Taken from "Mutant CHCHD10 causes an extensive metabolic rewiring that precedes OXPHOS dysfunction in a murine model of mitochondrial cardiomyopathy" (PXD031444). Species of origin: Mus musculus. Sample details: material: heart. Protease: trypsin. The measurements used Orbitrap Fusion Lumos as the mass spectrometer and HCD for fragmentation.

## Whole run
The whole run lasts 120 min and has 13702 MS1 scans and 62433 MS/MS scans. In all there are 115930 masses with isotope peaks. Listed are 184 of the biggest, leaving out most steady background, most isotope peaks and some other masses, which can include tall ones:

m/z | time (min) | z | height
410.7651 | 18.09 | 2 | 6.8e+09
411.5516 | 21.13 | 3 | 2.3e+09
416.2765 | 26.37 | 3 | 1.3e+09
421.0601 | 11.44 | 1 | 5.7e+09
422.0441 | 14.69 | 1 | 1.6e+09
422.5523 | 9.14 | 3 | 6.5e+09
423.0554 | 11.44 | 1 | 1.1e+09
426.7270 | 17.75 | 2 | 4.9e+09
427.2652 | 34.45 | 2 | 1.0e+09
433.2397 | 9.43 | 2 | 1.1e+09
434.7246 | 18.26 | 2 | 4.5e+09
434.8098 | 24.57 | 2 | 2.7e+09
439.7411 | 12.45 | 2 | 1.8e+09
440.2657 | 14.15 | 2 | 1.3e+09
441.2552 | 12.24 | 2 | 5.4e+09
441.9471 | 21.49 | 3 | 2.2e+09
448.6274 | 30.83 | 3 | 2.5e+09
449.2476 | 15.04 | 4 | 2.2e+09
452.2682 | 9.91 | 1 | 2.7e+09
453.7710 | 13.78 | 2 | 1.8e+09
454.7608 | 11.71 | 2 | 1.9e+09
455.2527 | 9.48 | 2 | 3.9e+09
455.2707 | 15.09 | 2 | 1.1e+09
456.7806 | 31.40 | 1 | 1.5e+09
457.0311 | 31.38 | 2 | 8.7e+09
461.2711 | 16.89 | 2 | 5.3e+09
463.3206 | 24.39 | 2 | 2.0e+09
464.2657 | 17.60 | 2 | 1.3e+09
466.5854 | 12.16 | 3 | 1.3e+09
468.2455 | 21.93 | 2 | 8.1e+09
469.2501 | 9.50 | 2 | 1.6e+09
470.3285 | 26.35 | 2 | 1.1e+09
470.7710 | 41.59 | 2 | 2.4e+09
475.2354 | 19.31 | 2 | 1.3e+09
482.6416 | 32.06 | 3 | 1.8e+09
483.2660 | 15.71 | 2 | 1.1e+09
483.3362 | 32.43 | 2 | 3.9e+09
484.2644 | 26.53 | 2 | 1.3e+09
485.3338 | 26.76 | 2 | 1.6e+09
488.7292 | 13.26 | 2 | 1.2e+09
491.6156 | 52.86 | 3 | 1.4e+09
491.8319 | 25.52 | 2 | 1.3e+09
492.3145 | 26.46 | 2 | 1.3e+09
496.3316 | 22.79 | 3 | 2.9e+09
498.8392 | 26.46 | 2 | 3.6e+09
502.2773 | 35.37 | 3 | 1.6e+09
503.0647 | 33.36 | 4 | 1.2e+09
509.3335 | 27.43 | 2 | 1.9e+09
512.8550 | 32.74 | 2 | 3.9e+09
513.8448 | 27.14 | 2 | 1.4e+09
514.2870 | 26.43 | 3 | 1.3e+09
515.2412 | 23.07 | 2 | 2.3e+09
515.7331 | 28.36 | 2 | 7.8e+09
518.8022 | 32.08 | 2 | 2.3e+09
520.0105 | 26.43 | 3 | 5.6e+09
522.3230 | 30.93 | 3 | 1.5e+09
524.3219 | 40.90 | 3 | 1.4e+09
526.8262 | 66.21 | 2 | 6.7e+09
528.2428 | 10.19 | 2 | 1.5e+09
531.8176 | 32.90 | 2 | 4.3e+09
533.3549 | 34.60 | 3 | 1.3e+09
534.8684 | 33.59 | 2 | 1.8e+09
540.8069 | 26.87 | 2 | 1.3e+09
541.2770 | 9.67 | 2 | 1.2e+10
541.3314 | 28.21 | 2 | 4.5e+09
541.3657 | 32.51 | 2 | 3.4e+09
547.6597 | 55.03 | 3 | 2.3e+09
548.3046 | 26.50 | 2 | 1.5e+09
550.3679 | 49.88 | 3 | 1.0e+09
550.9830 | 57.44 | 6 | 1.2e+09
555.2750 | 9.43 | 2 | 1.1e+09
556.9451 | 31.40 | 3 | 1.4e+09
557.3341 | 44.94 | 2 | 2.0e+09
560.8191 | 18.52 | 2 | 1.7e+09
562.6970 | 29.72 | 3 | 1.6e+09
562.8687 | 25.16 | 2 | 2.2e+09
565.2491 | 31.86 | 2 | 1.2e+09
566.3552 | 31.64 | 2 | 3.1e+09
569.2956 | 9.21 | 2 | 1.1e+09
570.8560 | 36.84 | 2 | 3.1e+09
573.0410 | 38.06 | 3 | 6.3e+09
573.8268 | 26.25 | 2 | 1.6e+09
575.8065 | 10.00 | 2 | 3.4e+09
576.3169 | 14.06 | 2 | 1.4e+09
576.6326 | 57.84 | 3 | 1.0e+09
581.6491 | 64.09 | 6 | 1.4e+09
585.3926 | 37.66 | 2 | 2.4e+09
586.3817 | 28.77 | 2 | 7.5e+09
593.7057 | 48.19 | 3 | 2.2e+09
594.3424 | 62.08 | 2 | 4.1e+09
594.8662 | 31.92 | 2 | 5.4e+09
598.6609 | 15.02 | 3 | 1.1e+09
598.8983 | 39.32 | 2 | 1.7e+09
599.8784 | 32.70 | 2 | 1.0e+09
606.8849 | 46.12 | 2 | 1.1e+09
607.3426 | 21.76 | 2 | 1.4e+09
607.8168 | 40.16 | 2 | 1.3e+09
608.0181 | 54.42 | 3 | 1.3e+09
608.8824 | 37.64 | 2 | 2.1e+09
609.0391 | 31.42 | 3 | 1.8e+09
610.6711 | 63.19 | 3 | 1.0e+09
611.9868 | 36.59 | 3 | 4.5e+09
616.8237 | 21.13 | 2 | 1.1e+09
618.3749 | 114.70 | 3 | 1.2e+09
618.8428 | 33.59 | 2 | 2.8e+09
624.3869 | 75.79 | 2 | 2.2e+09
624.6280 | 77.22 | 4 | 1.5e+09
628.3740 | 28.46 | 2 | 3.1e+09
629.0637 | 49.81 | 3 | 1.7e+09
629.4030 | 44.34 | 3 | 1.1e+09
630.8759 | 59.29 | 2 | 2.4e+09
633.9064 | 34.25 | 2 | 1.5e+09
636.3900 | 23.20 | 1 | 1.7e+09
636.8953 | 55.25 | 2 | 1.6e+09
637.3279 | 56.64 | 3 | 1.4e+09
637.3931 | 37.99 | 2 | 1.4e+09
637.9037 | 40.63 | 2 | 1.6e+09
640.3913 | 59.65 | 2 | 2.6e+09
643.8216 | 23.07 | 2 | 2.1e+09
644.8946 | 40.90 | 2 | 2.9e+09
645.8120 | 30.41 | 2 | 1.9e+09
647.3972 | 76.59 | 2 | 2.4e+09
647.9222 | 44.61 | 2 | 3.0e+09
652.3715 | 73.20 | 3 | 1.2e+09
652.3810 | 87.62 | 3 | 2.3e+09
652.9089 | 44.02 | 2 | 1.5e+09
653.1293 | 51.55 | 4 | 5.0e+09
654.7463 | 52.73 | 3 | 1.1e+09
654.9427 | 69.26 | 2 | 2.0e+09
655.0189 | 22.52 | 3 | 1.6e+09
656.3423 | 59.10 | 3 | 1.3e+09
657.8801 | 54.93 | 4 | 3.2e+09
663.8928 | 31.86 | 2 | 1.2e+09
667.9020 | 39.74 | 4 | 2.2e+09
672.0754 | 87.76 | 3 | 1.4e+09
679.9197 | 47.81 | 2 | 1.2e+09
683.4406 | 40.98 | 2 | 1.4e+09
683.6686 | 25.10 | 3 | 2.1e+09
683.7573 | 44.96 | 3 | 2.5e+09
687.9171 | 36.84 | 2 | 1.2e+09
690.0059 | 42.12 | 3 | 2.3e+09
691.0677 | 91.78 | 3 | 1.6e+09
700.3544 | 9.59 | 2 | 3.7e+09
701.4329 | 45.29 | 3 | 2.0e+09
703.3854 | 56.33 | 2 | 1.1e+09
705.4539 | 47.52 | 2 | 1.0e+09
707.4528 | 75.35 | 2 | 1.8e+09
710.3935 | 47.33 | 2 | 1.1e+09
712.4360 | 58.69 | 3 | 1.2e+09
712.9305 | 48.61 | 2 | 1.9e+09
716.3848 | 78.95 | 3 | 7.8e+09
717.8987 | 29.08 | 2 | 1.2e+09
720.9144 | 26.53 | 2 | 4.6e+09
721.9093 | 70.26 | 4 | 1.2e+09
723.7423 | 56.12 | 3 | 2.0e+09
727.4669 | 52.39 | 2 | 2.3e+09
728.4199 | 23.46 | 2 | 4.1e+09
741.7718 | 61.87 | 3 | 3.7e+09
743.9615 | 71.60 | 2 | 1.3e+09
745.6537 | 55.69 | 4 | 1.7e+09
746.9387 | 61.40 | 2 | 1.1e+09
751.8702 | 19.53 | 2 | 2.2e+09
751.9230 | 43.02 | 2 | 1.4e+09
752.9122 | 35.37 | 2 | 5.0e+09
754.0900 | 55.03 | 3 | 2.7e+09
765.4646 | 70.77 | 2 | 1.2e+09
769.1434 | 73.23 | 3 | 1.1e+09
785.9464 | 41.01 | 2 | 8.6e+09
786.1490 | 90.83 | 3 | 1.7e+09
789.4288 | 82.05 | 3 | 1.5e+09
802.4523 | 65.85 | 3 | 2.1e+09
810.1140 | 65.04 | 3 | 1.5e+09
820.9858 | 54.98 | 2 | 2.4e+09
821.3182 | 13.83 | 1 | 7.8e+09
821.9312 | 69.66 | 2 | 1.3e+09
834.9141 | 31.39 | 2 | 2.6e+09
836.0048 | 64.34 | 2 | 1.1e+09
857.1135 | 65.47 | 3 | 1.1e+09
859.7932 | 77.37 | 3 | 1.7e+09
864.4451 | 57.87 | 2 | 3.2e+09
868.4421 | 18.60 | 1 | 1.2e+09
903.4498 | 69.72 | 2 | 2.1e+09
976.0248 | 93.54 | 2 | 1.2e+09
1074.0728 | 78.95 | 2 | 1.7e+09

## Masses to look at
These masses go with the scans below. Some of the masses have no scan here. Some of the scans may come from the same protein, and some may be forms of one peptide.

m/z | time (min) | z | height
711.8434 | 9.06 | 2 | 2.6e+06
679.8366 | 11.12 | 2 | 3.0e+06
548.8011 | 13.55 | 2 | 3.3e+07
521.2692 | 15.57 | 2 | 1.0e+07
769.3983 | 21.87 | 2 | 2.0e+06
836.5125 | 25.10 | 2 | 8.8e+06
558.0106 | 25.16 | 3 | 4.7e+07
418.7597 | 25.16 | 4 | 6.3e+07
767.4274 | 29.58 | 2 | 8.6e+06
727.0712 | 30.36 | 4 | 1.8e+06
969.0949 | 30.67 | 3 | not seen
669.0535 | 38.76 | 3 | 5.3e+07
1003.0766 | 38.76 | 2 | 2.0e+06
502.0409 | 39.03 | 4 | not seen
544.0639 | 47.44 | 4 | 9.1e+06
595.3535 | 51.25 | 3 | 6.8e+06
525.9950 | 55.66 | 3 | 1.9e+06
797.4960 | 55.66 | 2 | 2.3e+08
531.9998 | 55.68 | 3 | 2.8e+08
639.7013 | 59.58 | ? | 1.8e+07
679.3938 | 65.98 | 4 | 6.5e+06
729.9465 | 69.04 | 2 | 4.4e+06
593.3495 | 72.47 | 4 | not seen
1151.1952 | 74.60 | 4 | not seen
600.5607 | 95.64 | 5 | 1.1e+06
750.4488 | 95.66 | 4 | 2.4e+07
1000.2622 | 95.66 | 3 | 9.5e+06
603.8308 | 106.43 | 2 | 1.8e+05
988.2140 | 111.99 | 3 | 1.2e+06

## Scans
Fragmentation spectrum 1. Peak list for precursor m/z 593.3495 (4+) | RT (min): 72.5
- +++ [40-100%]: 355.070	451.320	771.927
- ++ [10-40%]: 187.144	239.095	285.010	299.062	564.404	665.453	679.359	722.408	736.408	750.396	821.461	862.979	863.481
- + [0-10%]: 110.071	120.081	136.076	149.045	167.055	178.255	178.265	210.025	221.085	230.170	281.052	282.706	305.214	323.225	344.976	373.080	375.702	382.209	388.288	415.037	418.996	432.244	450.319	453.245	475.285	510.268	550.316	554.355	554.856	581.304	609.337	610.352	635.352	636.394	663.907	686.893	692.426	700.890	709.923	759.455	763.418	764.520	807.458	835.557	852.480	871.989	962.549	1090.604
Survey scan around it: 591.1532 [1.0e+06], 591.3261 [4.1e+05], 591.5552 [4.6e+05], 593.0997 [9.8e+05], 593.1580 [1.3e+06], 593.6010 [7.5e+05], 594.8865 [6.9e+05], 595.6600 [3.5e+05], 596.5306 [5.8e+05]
Peak annotations: y1 +K[TMTpro] at 451.320; y2 +L at 564.404; y2^2 at 282.706; y3 +T at 665.453; y4 +V at 764.520; y5 +A at 835.557; b3 +[TMTpro]-STG at 550.316; b4 +E at 679.359; b5 +A at 750.396; b6 +L at 863.481; b7 +V at 962.549; b8 +Q at 1090.604; b2-H2O at 475.285; tag ion at 305.214
Rank 1: [TMTpro]-STGEALVQGLM[Oxidation]GAAVTLK[TMTpro]
P(correct): 0.90
Could also be: nothing close

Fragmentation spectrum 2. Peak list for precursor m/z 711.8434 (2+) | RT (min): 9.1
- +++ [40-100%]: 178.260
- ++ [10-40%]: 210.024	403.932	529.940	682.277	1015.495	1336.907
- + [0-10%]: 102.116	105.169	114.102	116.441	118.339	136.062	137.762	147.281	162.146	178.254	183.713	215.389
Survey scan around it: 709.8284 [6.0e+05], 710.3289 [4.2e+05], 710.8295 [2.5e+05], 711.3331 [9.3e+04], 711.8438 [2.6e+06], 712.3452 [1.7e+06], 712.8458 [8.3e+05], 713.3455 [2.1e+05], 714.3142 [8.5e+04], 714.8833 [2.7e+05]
Peak annotations: -
Rank 1: none found

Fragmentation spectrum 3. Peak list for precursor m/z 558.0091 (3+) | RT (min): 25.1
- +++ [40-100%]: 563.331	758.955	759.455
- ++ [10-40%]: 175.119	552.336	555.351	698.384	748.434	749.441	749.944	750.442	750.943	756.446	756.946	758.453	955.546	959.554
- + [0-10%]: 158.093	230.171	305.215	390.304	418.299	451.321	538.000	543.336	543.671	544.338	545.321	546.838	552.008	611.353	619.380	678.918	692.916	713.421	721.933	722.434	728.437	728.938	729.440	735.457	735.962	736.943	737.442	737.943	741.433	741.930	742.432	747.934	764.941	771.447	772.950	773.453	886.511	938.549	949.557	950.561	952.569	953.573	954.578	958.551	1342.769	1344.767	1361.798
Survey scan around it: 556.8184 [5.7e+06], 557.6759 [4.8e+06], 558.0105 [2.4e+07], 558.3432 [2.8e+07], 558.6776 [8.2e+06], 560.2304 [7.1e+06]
Peak annotations: y1 +R at 175.119; y4 +QFL at 563.331; b4^2 at 555.351; b5^2 +Q at 619.380; b6^2 +F at 692.916; y1-NH3 at 158.093; y4-H2O at 545.321; b4-NH3^2 at 546.838; precursor-H2O^3 at 552.008; precursor-NH3^3 at 552.336; tag ion at 305.215
Rank 1: [TMTpro]-RK[TMTpro]TDQFLR
P(correct): 0.95
Could also be: nothing close

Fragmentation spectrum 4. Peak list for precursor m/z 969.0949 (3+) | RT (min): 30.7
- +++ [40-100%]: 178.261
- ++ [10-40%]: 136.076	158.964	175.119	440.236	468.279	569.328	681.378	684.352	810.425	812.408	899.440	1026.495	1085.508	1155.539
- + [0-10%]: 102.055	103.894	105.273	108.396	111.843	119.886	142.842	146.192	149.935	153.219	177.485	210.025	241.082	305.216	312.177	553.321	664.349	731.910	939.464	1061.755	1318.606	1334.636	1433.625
Peak annotations: y1 +R at 175.119; y2 +H at 312.177; y3 +Q at 440.236; y4 +L at 553.321; y5 +Q at 681.378; y6 +E at 810.425; y7 +E at 939.464; y8 +S at 1026.495; y9 +E at 1155.539; y10 +Y at 1318.606; y11 +D at 1433.625; b1 +[TMTpro]-Y at 468.279; b2 +T at 569.328; b3 +D at 684.352; b4 +Q at 812.408; b5 +S at 899.440; b7 +GE at 1085.508; y5-NH3 at 664.349; E immonium at 102.055; Y immonium at 136.076; tag ion at 305.216
Rank 1: [TMTpro]-YTDQSGEEEEDYESEEQLQHR
P(correct): 0.99
Could also be: nothing close

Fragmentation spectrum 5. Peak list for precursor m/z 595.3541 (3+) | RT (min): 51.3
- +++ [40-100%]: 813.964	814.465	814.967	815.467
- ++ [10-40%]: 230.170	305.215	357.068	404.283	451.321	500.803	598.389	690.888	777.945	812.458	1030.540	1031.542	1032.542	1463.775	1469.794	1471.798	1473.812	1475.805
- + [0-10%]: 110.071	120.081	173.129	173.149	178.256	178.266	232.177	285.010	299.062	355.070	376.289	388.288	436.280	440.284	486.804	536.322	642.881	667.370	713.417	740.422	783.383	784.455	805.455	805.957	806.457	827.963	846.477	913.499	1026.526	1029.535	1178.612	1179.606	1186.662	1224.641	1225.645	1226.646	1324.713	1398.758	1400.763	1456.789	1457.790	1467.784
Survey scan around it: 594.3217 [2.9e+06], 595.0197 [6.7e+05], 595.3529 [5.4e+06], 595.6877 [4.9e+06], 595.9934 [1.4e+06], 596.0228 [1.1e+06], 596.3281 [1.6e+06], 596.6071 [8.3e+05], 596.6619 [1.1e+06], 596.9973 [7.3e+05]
Peak annotations: y1 +K[TMTpro] at 451.321; y2 +F at 598.389; y3 +D at 713.417; y4 +A at 784.455; y9^2 at 690.888; b1 +[TMTpro]-V at 404.283; a1 at 376.289; F immonium at 120.081; tag ion at 305.215
Rank 1: [TMTpro]-VINQQLADFK[TMTpro]
P(correct): 0.90
Could also be: nothing close

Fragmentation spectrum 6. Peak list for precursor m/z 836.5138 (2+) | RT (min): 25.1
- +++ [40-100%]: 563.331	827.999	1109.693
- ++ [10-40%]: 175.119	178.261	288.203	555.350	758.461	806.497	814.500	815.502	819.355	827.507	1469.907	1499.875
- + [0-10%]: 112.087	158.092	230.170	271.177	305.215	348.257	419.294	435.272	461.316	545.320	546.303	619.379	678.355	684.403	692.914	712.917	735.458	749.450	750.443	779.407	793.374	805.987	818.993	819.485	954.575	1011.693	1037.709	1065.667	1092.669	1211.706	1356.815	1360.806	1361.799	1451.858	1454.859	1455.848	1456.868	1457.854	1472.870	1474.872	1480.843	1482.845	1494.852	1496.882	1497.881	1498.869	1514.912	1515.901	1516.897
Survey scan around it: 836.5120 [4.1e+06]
Same neutral mass as scan 3, in a different charge state and at about the same time. Recurring here: scan 3's b4^2, b5^2, b6^2, y1 and y4.
Peak annotations: y1 +R at 175.119; y2 +L at 288.203; y3 +F at 435.272; y4 +Q at 563.331; y5 +D at 678.355; y6 +T at 779.407; y7 +K[TMTpro] at 1211.706; b1 +[TMTpro]-R at 461.316; b4 +K[TMTpro]TD at 1109.693; b4^2 at 555.350; b5^2 +Q at 619.379; b6^2 +F at 692.914; b7^2 +L at 749.450; y1-NH3 at 158.092; y2-NH3 at 271.177; y4-H2O at 545.320; y4-NH3 at 546.303; b4-NH3 at 1092.669; b6-NH3^2 at 684.403; precursor-H2O^2 at 827.507; precursor-NH3^2 at 827.999; R-NH3 immonium at 112.087; tag ion at 305.215
Rank 1: [TMTpro]-RK[TMTpro]TDQFLR
P(correct): 0.99
Could also be: nothing close

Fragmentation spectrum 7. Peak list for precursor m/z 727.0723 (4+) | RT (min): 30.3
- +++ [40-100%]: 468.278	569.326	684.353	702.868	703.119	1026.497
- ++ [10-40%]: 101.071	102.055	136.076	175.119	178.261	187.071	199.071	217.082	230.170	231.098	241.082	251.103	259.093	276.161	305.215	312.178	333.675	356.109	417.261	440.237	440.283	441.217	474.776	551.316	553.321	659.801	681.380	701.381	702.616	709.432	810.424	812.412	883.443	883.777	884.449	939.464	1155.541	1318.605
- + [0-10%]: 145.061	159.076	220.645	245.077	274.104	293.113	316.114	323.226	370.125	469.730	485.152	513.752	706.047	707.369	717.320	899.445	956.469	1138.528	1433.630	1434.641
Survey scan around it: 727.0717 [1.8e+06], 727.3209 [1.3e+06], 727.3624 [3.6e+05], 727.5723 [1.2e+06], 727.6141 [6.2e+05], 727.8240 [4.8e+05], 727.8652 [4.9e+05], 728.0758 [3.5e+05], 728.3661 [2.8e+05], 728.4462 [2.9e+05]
Same neutral mass as scan 4, in a different charge state and at about the same time. Shared peaks include that scan's y4, y5, y6, y7, y8, y9, y10 and y11.
Peak annotations: y1 +R at 175.119; y2 +H at 312.178; y3 +Q at 440.237; y4 +L at 553.321; y5 +Q at 681.380; y6 +E at 810.424; y7 +E at 939.464; y8 +S at 1026.497; y8^2 at 513.752; y9 +E at 1155.541; y10 +Y at 1318.605; y10^2 at 659.801; y11 +D at 1433.630; y11^2 at 717.320; b1 +[TMTpro]-Y at 468.278; b2 +T at 569.326; b3 +D at 684.353; b4 +Q at 812.412; b5 +S at 899.445; b6 +G at 956.469; b2-H2O at 551.316; a1 at 440.283; int(SG) at 145.061; int(GE-CO) at 159.076; int(GE) at 187.071; int(TD-H2O) at 199.071; int(TD) at 217.082; int(EE-CO) at 231.098; int(EE-H2O) at 241.082; int(ED) at 245.077; int(EE) at 259.093; int(SGE) at 274.104; int(YE) at 293.113; int(GEE) at 316.114; Q immonium at 101.071; E immonium at 102.055; Y immonium at 136.076; tag ion at 305.215; y11 13C at 1434.641
Rank 1: [TMTpro]-YTDQSGEEEEDYESEEQLQHR
P(correct): 0.99
Could also be: nothing close

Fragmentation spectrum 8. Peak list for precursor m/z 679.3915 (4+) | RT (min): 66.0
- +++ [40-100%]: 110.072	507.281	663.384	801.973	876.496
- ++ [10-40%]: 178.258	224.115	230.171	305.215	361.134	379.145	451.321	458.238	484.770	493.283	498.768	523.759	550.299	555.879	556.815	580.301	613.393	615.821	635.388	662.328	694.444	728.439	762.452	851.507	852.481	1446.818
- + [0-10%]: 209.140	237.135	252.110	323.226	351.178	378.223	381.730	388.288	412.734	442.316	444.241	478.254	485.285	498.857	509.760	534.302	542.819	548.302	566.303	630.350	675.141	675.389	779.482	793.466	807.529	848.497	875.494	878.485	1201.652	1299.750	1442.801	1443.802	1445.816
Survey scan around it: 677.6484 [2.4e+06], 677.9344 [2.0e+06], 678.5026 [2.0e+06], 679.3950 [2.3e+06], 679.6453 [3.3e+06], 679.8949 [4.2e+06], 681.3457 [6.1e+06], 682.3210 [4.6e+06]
Peak annotations: y1 +K[TMTpro] at 451.321; y2^2 +K[TMTpro] at 442.316; y3^2 +L at 498.857; y4^2 +N at 555.879; y5^2 +D at 613.393; y7^2 +TE at 728.439; y8^2 +F at 801.973; y9^2 +V at 851.507; b2 +[TMTpro]-GM at 493.283; b3 +G at 550.299; b4 +L at 663.384; b5 +V at 762.452; b6 +N at 876.496; b7^2 +H at 507.281; b8^2 +V at 556.815; b9^2 +F at 630.350; y8-NH3^2 at 793.466; b7-NH3^2 at 498.768; b8-NH3^2 at 548.302; a4 at 635.388; a6 at 848.497; precursor-NH3^4 at 675.141; int(HV-CO) at 209.140; int(NH-CO) at 224.115; int(HV) at 237.135; int(NH) at 252.110; int(VNH) at 351.178; H immonium at 110.072; tag ion at 305.215; precursor-NH3^4 13C at 675.389
Rank 1: [TMTpro]-GMGLVNHVFTEDNLK[TMTpro]K[TMTpro]
P(correct): 0.99
Could also be: nothing close

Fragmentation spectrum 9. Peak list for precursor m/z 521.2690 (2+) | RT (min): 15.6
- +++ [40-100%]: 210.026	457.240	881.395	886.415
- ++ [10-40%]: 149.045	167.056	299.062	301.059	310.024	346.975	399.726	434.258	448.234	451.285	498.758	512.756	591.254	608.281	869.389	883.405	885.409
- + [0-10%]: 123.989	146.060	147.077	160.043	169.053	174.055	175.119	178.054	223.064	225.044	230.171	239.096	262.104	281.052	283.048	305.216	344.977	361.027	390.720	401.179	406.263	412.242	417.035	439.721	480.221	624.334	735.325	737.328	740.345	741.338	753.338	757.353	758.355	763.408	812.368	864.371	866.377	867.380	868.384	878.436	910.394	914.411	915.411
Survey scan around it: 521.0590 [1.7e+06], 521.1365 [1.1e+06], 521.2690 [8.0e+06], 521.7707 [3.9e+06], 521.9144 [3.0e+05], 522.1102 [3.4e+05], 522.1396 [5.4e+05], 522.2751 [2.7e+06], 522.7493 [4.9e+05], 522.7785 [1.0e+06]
Peak annotations: -
Rank 1: no reliable match

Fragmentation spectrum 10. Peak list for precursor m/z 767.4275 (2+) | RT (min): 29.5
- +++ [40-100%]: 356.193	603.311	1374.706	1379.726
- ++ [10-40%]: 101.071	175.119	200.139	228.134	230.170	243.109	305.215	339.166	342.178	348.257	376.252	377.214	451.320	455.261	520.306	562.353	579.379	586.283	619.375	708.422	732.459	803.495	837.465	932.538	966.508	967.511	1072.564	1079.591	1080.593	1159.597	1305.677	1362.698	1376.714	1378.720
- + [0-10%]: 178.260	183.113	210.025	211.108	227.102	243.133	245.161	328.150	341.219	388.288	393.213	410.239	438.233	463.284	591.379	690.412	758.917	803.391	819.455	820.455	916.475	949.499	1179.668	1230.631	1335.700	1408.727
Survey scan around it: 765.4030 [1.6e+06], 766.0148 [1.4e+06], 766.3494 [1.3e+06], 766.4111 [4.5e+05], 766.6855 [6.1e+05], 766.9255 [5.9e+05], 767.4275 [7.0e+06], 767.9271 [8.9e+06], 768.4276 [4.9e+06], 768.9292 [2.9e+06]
Peak annotations: y1 +K[TMTpro] at 451.320; y2 +Q at 579.379; y3 +E at 708.422; y4 +E at 837.465; y5 +E at 966.508; y6 +L at 1079.591; b2 +LN at 228.134; b3 +Q at 356.193; b4 +V at 455.261; y2-NH3 at 562.353; y3-H2O at 690.412; y4-H2O at 819.455; b2-NH3 at 211.108; b3-NH3 at 339.166; b4-NH3 at 438.233; a2 at 200.139; precursor-NH3^2 at 758.917; int(QVL) at 341.219; int(NQV) at 342.178; Q immonium at 101.071; tag ion at 305.215; y4-H2O 13C at 820.455
Rank 1: LNQVLEEEQK[TMTpro]
P(correct): 0.99
Could also be: nothing close

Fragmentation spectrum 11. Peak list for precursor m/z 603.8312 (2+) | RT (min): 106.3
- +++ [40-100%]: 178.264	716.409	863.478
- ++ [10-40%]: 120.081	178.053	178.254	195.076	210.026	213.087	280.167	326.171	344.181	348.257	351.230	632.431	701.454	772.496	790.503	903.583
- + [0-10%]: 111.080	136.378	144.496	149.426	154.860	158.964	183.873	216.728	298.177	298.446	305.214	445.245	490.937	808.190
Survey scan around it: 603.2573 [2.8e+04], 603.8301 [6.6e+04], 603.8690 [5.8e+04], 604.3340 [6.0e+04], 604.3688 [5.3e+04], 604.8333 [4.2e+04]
Peak annotations: y6 at 716.409; y7 +F at 863.478; b3 +[Acetyl]-STL at 344.181; b2-H2O at 213.087; b3-H2O at 326.171; int(PSL-H2O) at 280.167; int(PSL) at 298.177; int(LFPS) at 445.245; F immonium at 120.081
Rank 1: [Acetyl]-STLFPSLFPR
P(correct): 0.60
Could also be: nothing close

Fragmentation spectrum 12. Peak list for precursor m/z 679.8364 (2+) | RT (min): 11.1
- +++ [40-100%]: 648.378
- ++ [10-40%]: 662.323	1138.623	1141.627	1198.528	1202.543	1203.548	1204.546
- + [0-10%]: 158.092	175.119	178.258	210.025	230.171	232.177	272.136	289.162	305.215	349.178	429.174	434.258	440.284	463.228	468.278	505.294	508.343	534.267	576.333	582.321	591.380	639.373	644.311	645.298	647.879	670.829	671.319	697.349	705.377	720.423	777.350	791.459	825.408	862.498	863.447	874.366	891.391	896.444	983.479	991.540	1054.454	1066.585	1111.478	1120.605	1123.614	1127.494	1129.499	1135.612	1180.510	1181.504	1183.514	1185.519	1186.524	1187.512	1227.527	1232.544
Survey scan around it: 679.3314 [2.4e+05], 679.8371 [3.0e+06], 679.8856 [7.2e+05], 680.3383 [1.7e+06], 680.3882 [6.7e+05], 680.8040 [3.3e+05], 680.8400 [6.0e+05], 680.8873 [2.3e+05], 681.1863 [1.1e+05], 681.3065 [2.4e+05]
Peak annotations: y1 +R at 175.119; y2 +N at 289.162; y4 +SS at 463.228; y5 +A at 534.267; y6 +Q at 662.323; y7 +D at 777.350; y8 +N at 891.391; b1 +[TMTpro]-Y at 468.278; b2 +N at 582.321; b3 +D at 697.349; b4 +Q at 825.408; b5 +A at 896.444; b6 +S at 983.479; y1-NH3 at 158.092; y2-NH3 at 272.136; y6-H2O at 644.311; y6-NH3 at 645.298; y8-NH3 at 874.366; a1 at 440.284; precursor-H2O^2 at 670.829; precursor-NH3^2 at 671.319; int(NDQA) at 429.174; tag ion at 305.215
Rank 1: [TMTpro]-YNDQASSNR
P(correct): 0.99
Could also be: nothing close

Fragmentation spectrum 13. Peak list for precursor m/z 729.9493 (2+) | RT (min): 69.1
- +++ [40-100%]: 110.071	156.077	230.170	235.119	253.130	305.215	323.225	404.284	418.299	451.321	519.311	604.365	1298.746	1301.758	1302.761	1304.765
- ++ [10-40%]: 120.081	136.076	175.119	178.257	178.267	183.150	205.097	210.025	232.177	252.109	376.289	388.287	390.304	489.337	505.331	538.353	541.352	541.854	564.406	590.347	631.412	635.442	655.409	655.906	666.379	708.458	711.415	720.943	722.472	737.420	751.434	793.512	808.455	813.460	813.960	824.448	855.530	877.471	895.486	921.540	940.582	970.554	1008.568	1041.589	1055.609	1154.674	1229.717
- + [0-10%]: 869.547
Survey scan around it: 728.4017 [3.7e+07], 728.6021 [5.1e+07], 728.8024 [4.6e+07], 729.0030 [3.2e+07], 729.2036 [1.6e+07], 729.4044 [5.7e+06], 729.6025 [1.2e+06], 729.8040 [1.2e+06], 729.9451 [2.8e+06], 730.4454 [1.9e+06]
Peak annotations: y1 +K[TMTpro] at 451.321; y2 +L at 564.406; y3 +A at 635.442; y4 +S at 722.472; y5 +A at 793.512; y6 +F at 940.582; y7 +D at 1055.609; b1 +[TMTpro]-V at 404.284; b2 +D at 519.311; b3 +F at 666.379; b4 +A at 737.420; b5 +S at 824.448; b6 +A at 895.486; b7 +L at 1008.568; b6-H2O at 877.471; a1 at 376.289; precursor-H2O^2 at 720.943; F immonium at 120.081; tag ion at 305.215
Rank 1: [TMTpro]-VDFASALK[TMTpro]
P(correct): 0.95
Could also be: nothing close

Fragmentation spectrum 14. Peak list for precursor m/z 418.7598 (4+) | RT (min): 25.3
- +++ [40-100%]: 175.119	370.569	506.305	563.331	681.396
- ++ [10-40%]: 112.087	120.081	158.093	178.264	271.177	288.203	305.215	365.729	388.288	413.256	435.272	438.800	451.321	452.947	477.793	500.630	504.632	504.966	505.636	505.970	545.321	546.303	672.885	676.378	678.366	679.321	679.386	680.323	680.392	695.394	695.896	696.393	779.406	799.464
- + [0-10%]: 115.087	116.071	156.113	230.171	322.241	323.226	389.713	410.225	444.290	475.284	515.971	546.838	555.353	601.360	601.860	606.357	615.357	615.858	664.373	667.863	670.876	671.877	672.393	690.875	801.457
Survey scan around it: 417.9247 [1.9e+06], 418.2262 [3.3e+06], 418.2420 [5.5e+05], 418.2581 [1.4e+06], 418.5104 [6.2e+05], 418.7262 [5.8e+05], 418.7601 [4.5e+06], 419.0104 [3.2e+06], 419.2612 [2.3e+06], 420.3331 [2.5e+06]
Same neutral mass as scan 6, in a different charge state and at about the same time. Recurring here: that scan's b4^2, y1, y2, y3, y4 and y6.
Peak annotations: y1 +R at 175.119; y2 +L at 288.203; y3 +F at 435.272; y4 +Q at 563.331; y6 +TD at 779.406; y7^2 +K[TMTpro] at 606.357; b4^2 at 555.353; b4^3 at 370.569; b5^3 +Q at 413.256; y1-NH3 at 158.093; y2-NH3 at 271.177; y4-H2O at 545.321; y4-NH3 at 546.303; b2-NH3^2 at 438.800; b4-NH3^2 at 546.838; R-NH3 immonium at 112.087; F immonium at 120.081; tag ion at 305.215
Rank 1: [TMTpro]-RK[TMTpro]TDQFLR
P(correct): 0.99
Could also be: nothing close

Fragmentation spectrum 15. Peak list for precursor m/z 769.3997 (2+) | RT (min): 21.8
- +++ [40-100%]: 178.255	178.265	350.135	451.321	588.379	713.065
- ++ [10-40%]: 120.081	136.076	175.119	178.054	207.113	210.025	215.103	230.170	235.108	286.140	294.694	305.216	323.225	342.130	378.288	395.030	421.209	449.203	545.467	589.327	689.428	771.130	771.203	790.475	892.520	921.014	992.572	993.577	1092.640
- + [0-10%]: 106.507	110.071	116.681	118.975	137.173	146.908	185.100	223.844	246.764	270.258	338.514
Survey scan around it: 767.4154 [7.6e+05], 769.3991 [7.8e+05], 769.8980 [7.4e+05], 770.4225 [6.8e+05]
Peak annotations: -
Rank 1: none found

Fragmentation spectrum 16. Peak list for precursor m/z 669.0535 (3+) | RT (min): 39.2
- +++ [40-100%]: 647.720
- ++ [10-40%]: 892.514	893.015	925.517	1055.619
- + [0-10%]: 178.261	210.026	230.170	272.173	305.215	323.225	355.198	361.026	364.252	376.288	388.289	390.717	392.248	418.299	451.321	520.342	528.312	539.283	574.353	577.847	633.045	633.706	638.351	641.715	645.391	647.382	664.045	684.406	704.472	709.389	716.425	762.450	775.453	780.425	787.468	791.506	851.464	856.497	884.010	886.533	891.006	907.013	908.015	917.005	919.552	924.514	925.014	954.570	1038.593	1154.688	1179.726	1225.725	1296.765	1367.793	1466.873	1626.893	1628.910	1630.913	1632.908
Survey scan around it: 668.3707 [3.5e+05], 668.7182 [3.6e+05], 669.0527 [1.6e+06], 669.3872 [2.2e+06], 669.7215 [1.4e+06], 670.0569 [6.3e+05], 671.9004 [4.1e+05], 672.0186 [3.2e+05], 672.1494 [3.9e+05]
Peak annotations: y2 +PR at 272.173; y3 +K[TMTpro] at 704.472; y4 +S at 791.506; y5 +Y at 954.570; y6 +T at 1055.619; y6^2 at 528.312; y7 +V at 1154.688; y7^2 at 577.847; y8 +A at 1225.725; y9 +A at 1296.765; y10 +A at 1367.793; y10^2 at 684.406; y11 +V at 1466.873; b1 +[TMTpro]-S at 392.248; b2 +M[Oxidation] at 539.283; b3 +V at 638.351; b4 +A at 709.389; b5 +A at 780.425; b6 +A at 851.464; y6-NH3 at 1038.593; b3-CH4SO at 574.353; b4-CH4SO at 645.391; b5-CH4SO at 716.425; b6-CH4SO at 787.468; b7-CH4SO at 886.533; b12-H2O^2 at 907.013; a1 at 364.252; precursor-CH4SO^3 at 647.720; tag ion at 305.215
Rank 1: [TMTpro]-SM[Oxidation]VAAAVTYSK[TMTpro]PR
P(correct): 0.99
Could also be: nothing close

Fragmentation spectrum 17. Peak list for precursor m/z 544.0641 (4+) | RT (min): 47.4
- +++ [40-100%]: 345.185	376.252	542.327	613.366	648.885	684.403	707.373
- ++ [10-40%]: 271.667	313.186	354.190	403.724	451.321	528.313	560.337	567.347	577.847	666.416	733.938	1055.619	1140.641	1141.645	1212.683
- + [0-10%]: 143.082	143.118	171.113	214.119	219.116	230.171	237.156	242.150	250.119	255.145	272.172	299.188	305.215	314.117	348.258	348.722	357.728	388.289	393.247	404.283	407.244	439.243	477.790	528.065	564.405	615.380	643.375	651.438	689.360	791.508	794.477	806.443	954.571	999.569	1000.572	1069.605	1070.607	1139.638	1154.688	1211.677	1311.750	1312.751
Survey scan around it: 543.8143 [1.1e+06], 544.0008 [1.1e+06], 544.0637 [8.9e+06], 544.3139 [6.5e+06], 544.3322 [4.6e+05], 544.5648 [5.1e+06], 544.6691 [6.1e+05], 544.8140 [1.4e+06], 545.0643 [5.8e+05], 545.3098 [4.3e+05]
Relative to scan 16, this peptide measures about 168.09 Da heavier. The peaks in common include scan 16's y2, y4, y5, y6, y6^2, y7, y7^2 and y10^2. Shifted by that mass: that scan's b1 to 560.337 (b3 here), b2 to 707.373 (b4 here), b3 to 806.443 (b5 here).
Peak annotations: y2 +PR at 272.172; y4 +SK[TMTpro] at 791.508; y5 +Y at 954.571; y5^2 at 477.790; y6 +T at 1055.619; y6^2 at 528.313; y7 +V at 1154.688; y7^2 at 577.847; y8^2 +A at 613.366; y9^2 +A at 648.885; y10^2 +A at 684.403; y11^2 +V at 733.938; b1 +[TMTpro]-A at 376.252; b3 +PS at 560.337; b4 +M[Oxidation] at 707.373; b5 +V at 806.443; y2-NH3 at 255.145; b3-H2O at 542.327; b4-CH4SO at 643.375; b4-H2O at 689.360; a1 at 348.258; precursor-CH4SO^4 at 528.065; int(AA) at 143.082; int(VA-CO) at 143.118; int(VA) at 171.113; int(AAA) at 214.119; int(VAA) at 242.150; int(VAAA) at 313.186; tag ion at 305.215
Rank 1: [TMTpro]-APSM[Oxidation]VAAAVTYSK[TMTpro]PR
P(correct): 0.99
Could also be: nothing close

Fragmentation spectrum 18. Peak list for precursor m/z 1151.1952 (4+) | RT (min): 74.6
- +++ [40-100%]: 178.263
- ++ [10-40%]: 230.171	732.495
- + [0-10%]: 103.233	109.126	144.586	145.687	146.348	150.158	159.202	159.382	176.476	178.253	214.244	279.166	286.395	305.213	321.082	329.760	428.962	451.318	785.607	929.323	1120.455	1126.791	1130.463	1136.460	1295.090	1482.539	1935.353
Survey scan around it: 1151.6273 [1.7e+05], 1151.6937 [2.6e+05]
Peak annotations: -
Rank 1: unidentified

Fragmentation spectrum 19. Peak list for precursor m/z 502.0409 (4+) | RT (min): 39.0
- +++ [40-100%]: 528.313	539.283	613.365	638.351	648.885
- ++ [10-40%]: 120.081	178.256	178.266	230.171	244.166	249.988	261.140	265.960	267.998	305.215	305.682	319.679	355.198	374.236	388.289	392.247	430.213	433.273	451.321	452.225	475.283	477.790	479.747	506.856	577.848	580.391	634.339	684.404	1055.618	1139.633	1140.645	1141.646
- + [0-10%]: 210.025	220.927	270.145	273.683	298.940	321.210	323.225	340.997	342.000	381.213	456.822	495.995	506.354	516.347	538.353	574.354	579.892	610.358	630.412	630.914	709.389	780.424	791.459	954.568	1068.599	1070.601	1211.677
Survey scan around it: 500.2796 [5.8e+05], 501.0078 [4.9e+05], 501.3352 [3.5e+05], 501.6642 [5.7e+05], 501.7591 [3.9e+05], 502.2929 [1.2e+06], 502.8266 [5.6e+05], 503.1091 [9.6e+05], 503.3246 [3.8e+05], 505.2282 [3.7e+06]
The same neutral mass as scan 16, in a different charge state and at about the same time. The peaks in common include that scan's b3, b4, b5, y5, y6, y6^2, y7^2 and y10^2.
Peak annotations: y5 at 954.568; y5^2 at 477.790; y6 +T at 1055.618; y6^2 at 528.313; y7^2 +V at 577.848; y8^2 +A at 613.365; y9^2 +A at 648.885; y10^2 +A at 684.404; b1 +[TMTpro]-S at 392.247; b2 +M[Oxidation] at 539.283; b3 +V at 638.351; b4 +A at 709.389; b5 +A at 780.424; b2-CH4SO at 475.283; b3-CH4SO at 574.354; a3 at 610.358; tag ion at 305.215
Rank 1: [TMTpro]-SM[Oxidation]VAAAVTYSK[TMTpro]PR
P(correct): 0.99
Could also be: nothing close

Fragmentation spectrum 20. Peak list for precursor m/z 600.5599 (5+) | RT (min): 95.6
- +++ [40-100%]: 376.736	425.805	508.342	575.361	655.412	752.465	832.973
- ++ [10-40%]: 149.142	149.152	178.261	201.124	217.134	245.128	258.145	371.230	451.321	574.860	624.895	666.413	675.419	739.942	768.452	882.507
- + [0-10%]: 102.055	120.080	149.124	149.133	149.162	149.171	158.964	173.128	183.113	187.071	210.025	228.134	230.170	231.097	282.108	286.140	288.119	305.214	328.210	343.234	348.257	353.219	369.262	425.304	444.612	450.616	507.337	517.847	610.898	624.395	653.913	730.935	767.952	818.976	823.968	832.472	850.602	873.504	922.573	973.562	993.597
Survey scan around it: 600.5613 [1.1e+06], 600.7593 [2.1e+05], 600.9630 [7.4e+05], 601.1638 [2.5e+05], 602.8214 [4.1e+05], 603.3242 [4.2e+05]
Peak annotations: y1 +K[TMTpro] at 451.321; y2 +G at 508.342; y3 +F at 655.412; y3^2 at 328.210; y4 +P at 752.465; y4^2 at 376.736; y6 +GL at 922.573; b1^2 +[TMTpro]-K[TMTpro] at 369.262; b2 +L at 850.602; b2^2 at 425.805; b4^2 +PS at 517.847; b5^2 +D at 575.361; b6^2 +V at 624.895; b7^2 +T at 675.419; b8^2 +E at 739.942; b9^2 +G at 768.452; b10^2 +E at 832.973; b11^2 +V at 882.507; b7-H2O^2 at 666.413; b8-H2O^2 at 730.935; b10-H2O^2 at 823.968; b11-H2O^2 at 873.504; b13-H2O^2 at 973.562; int(VT-CO) at 173.128; int(VT-H2O) at 183.113; int(EG) at 187.071; int(VT) at 201.124; int(PF-CO) at 217.134; int(TE) at 231.097; int(PF) at 245.128; int(SLG) at 258.145; int(GEV) at 286.140; int(TEG) at 288.119; int(ISLG) at 371.230; E immonium at 102.055; F immonium at 120.080; tag ion at 305.214
Rank 1: [TMTpro]-K[TMTpro]LPSDVTEGEVISLGLPFGK[TMTpro]
P(correct): 0.99
Could also be: nothing close

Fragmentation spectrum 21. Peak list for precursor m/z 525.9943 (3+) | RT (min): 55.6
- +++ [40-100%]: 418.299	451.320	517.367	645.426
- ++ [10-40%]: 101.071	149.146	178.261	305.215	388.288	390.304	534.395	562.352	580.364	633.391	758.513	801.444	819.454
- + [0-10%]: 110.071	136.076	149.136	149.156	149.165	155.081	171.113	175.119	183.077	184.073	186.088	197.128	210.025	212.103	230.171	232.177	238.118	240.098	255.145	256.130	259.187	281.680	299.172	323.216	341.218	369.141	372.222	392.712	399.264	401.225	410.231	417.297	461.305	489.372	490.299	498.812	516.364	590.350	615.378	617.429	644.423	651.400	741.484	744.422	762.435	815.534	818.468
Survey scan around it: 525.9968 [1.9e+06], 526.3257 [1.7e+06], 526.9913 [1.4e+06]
Peak annotations: -
Rank 1: unknown

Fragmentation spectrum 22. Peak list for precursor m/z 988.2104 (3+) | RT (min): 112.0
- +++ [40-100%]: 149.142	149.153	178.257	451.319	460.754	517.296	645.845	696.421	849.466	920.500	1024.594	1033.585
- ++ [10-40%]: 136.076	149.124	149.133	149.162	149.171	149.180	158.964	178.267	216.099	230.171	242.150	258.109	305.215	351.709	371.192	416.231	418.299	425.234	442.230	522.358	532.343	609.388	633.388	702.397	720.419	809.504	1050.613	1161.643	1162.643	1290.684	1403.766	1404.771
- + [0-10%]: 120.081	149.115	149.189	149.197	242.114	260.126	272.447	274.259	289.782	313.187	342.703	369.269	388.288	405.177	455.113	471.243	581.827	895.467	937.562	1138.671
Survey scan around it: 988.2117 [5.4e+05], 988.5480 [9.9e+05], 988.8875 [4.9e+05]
Peak annotations: y1 +K[TMTpro] at 451.319; y2 +A at 522.358; y3 +S at 609.388; y4 +S at 696.421; y5 +I at 809.504; y6 +Q at 937.562; y7 +S at 1024.594; b1 +[TMTpro]-L at 418.299; b2 +N at 532.343; b3 +T at 633.388; b4 +S at 720.419; b5 +E at 849.466; b6 +A at 920.500; b7 +L at 1033.585; b8 +Q at 1161.643; b9 +E at 1290.684; b10 +L at 1403.766; int(NT) at 216.099; int(TGT-H2O) at 242.114; int(LQ) at 242.150; int(QE) at 258.109; int(TGT) at 260.126; int(ALQ) at 313.187; int(LQE) at 371.192; int(EALQ) at 442.230; Y immonium at 136.076; tag ion at 305.215; b8 13C at 1162.643; b10 13C at 1404.771
Rank 1: [TMTpro]-LNTSEALQELYTGTISQISSAK[TMTpro]
P(correct): 0.99
Could also be: nothing close

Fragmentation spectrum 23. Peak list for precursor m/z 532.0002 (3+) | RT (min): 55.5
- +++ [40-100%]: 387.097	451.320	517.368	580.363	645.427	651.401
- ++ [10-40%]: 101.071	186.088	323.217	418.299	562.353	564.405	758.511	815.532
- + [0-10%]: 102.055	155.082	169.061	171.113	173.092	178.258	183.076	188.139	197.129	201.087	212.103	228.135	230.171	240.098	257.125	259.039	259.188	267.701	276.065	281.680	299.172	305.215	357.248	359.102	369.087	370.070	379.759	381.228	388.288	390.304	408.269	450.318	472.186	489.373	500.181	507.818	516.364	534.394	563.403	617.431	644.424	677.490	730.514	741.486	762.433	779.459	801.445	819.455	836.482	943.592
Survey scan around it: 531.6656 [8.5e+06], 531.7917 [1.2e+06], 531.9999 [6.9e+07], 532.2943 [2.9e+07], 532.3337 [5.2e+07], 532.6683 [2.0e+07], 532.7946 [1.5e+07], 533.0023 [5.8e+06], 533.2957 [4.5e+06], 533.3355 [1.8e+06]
Peak annotations: y1 +K[TMTpro] at 451.320; y2 +E at 580.363; y3 +A at 651.401; y4 +Q at 779.459; y5 +G at 836.482; b1 +[TMTpro]-L at 418.299; b2 +V at 517.368; b3 +Q at 645.427; b4 +L at 758.511; b5 +G at 815.532; b6 +Q at 943.592; y2-H2O at 562.353; y2-H2O^2 at 281.680; y4-NH3 at 762.433; y4-H2O^2 at 381.228; y5-NH3 at 819.455; b4-NH3 at 741.486; a1 at 390.304; a2 at 489.373; a3 at 617.431; a4 at 730.514; int(LG) at 171.113; int(AE-CO) at 173.092; int(AE-H2O) at 183.076; int(GQ) at 186.088; int(AE) at 201.087; int(VQ) at 228.135; int(GQA) at 257.125; int(QLG) at 299.172; Q immonium at 101.071; E immonium at 102.055; tag ion at 305.215
Rank 1: [TMTpro]-LVQLGQAEK[TMTpro]
P(correct): 0.99
Could also be: nothing close

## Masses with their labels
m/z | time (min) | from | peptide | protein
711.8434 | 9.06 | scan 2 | unlabelled | -
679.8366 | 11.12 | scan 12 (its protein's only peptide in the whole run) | [TMTpro]-YNDQASSNR | Ppp2r3a (rests on one peptide)
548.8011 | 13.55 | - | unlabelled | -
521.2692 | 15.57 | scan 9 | unlabelled | -
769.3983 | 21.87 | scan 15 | unlabelled | -
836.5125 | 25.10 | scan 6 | [TMTpro]-RK[TMTpro]TDQFLR | Coq9
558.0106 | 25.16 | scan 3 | [TMTpro]-RK[TMTpro]TDQFLR | Coq9
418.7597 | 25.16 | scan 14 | [TMTpro]-RK[TMTpro]TDQFLR | Coq9
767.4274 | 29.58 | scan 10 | LNQVLEEEQK[TMTpro] | Coq9
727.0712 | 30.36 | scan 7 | [TMTpro]-YTDQSGEEEEDYESEEQLQHR | Coq9
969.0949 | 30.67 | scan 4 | [TMTpro]-YTDQSGEEEEDYESEEQLQHR | Coq9
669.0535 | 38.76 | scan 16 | [TMTpro]-SM[Oxidation]VAAAVTYSK[TMTpro]PR | Atp5mg
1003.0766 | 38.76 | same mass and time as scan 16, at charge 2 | [TMTpro]-SM[Oxidation]VAAAVTYSK[TMTpro]PR | Atp5mg
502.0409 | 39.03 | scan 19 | [TMTpro]-SM[Oxidation]VAAAVTYSK[TMTpro]PR | Atp5mg
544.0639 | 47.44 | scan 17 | [TMTpro]-APSM[Oxidation]VAAAVTYSK[TMTpro]PR | Atp5mg
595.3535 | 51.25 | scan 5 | [TMTpro]-VINQQLADFK[TMTpro] | Macf1
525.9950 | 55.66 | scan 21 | unlabelled | -
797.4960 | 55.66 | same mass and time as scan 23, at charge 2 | [TMTpro]-LVQLGQAEK[TMTpro] | Coq9
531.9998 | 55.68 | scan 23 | [TMTpro]-LVQLGQAEK[TMTpro] | Coq9
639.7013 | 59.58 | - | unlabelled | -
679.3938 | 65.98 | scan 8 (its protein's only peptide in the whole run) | [TMTpro]-GMGLVNHVFTEDNLK[TMTpro]K[TMTpro] | Ppat (rests on one peptide)
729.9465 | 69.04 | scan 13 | [TMTpro]-VDFASALK[TMTpro] | Macf1
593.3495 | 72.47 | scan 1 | [TMTpro]-STGEALVQGLM[Oxidation]GAAVTLK[TMTpro] | Coq9
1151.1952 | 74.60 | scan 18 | unlabelled | -
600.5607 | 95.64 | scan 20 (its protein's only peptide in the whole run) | [TMTpro]-K[TMTpro]LPSDVTEGEVISLGLPFGK[TMTpro] | Ptbp1 (rests on one peptide)
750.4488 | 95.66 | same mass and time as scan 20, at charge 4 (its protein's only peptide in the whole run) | [TMTpro]-K[TMTpro]LPSDVTEGEVISLGLPFGK[TMTpro] | Ptbp1 (rests on one peptide)
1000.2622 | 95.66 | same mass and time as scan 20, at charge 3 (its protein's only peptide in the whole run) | [TMTpro]-K[TMTpro]LPSDVTEGEVISLGLPFGK[TMTpro] | Ptbp1 (rests on one peptide)
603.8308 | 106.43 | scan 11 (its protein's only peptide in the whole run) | [Acetyl]-STLFPSLFPR (uncertain) | Anapc15, if the peptide is right (rests on one peptide)
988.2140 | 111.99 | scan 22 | [TMTpro]-LNTSEALQELYTGTISQISSAK[TMTpro] | Macf1

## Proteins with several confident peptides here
- Scans 1, 3, 4, 6, 7, 10, 14 and 23: 5 peptides of Ubiquinone biosynthesis protein COQ9, mitochondrial (Coq9, Q8K1Z0). These scans cover residues 77-97, 152-178 and 287-304 of its 313 residues.
- Scans 5, 13 and 22: 3 peptides of Microtubule-actin cross-linking factor 1, isoforms 1/2/3/4 (Macf1, Q9QXZ0). These scans cover residues 2018-2039, 2665-2672 and 5227-5236 of its 7354 residues.
- Scans 16, 17 and 19: 2 peptides of ATP synthase F(0) complex subunit g, mitochondrial (Atp5mg, Q9CPQ8). These scans cover residues 12-26 of its 103 residues.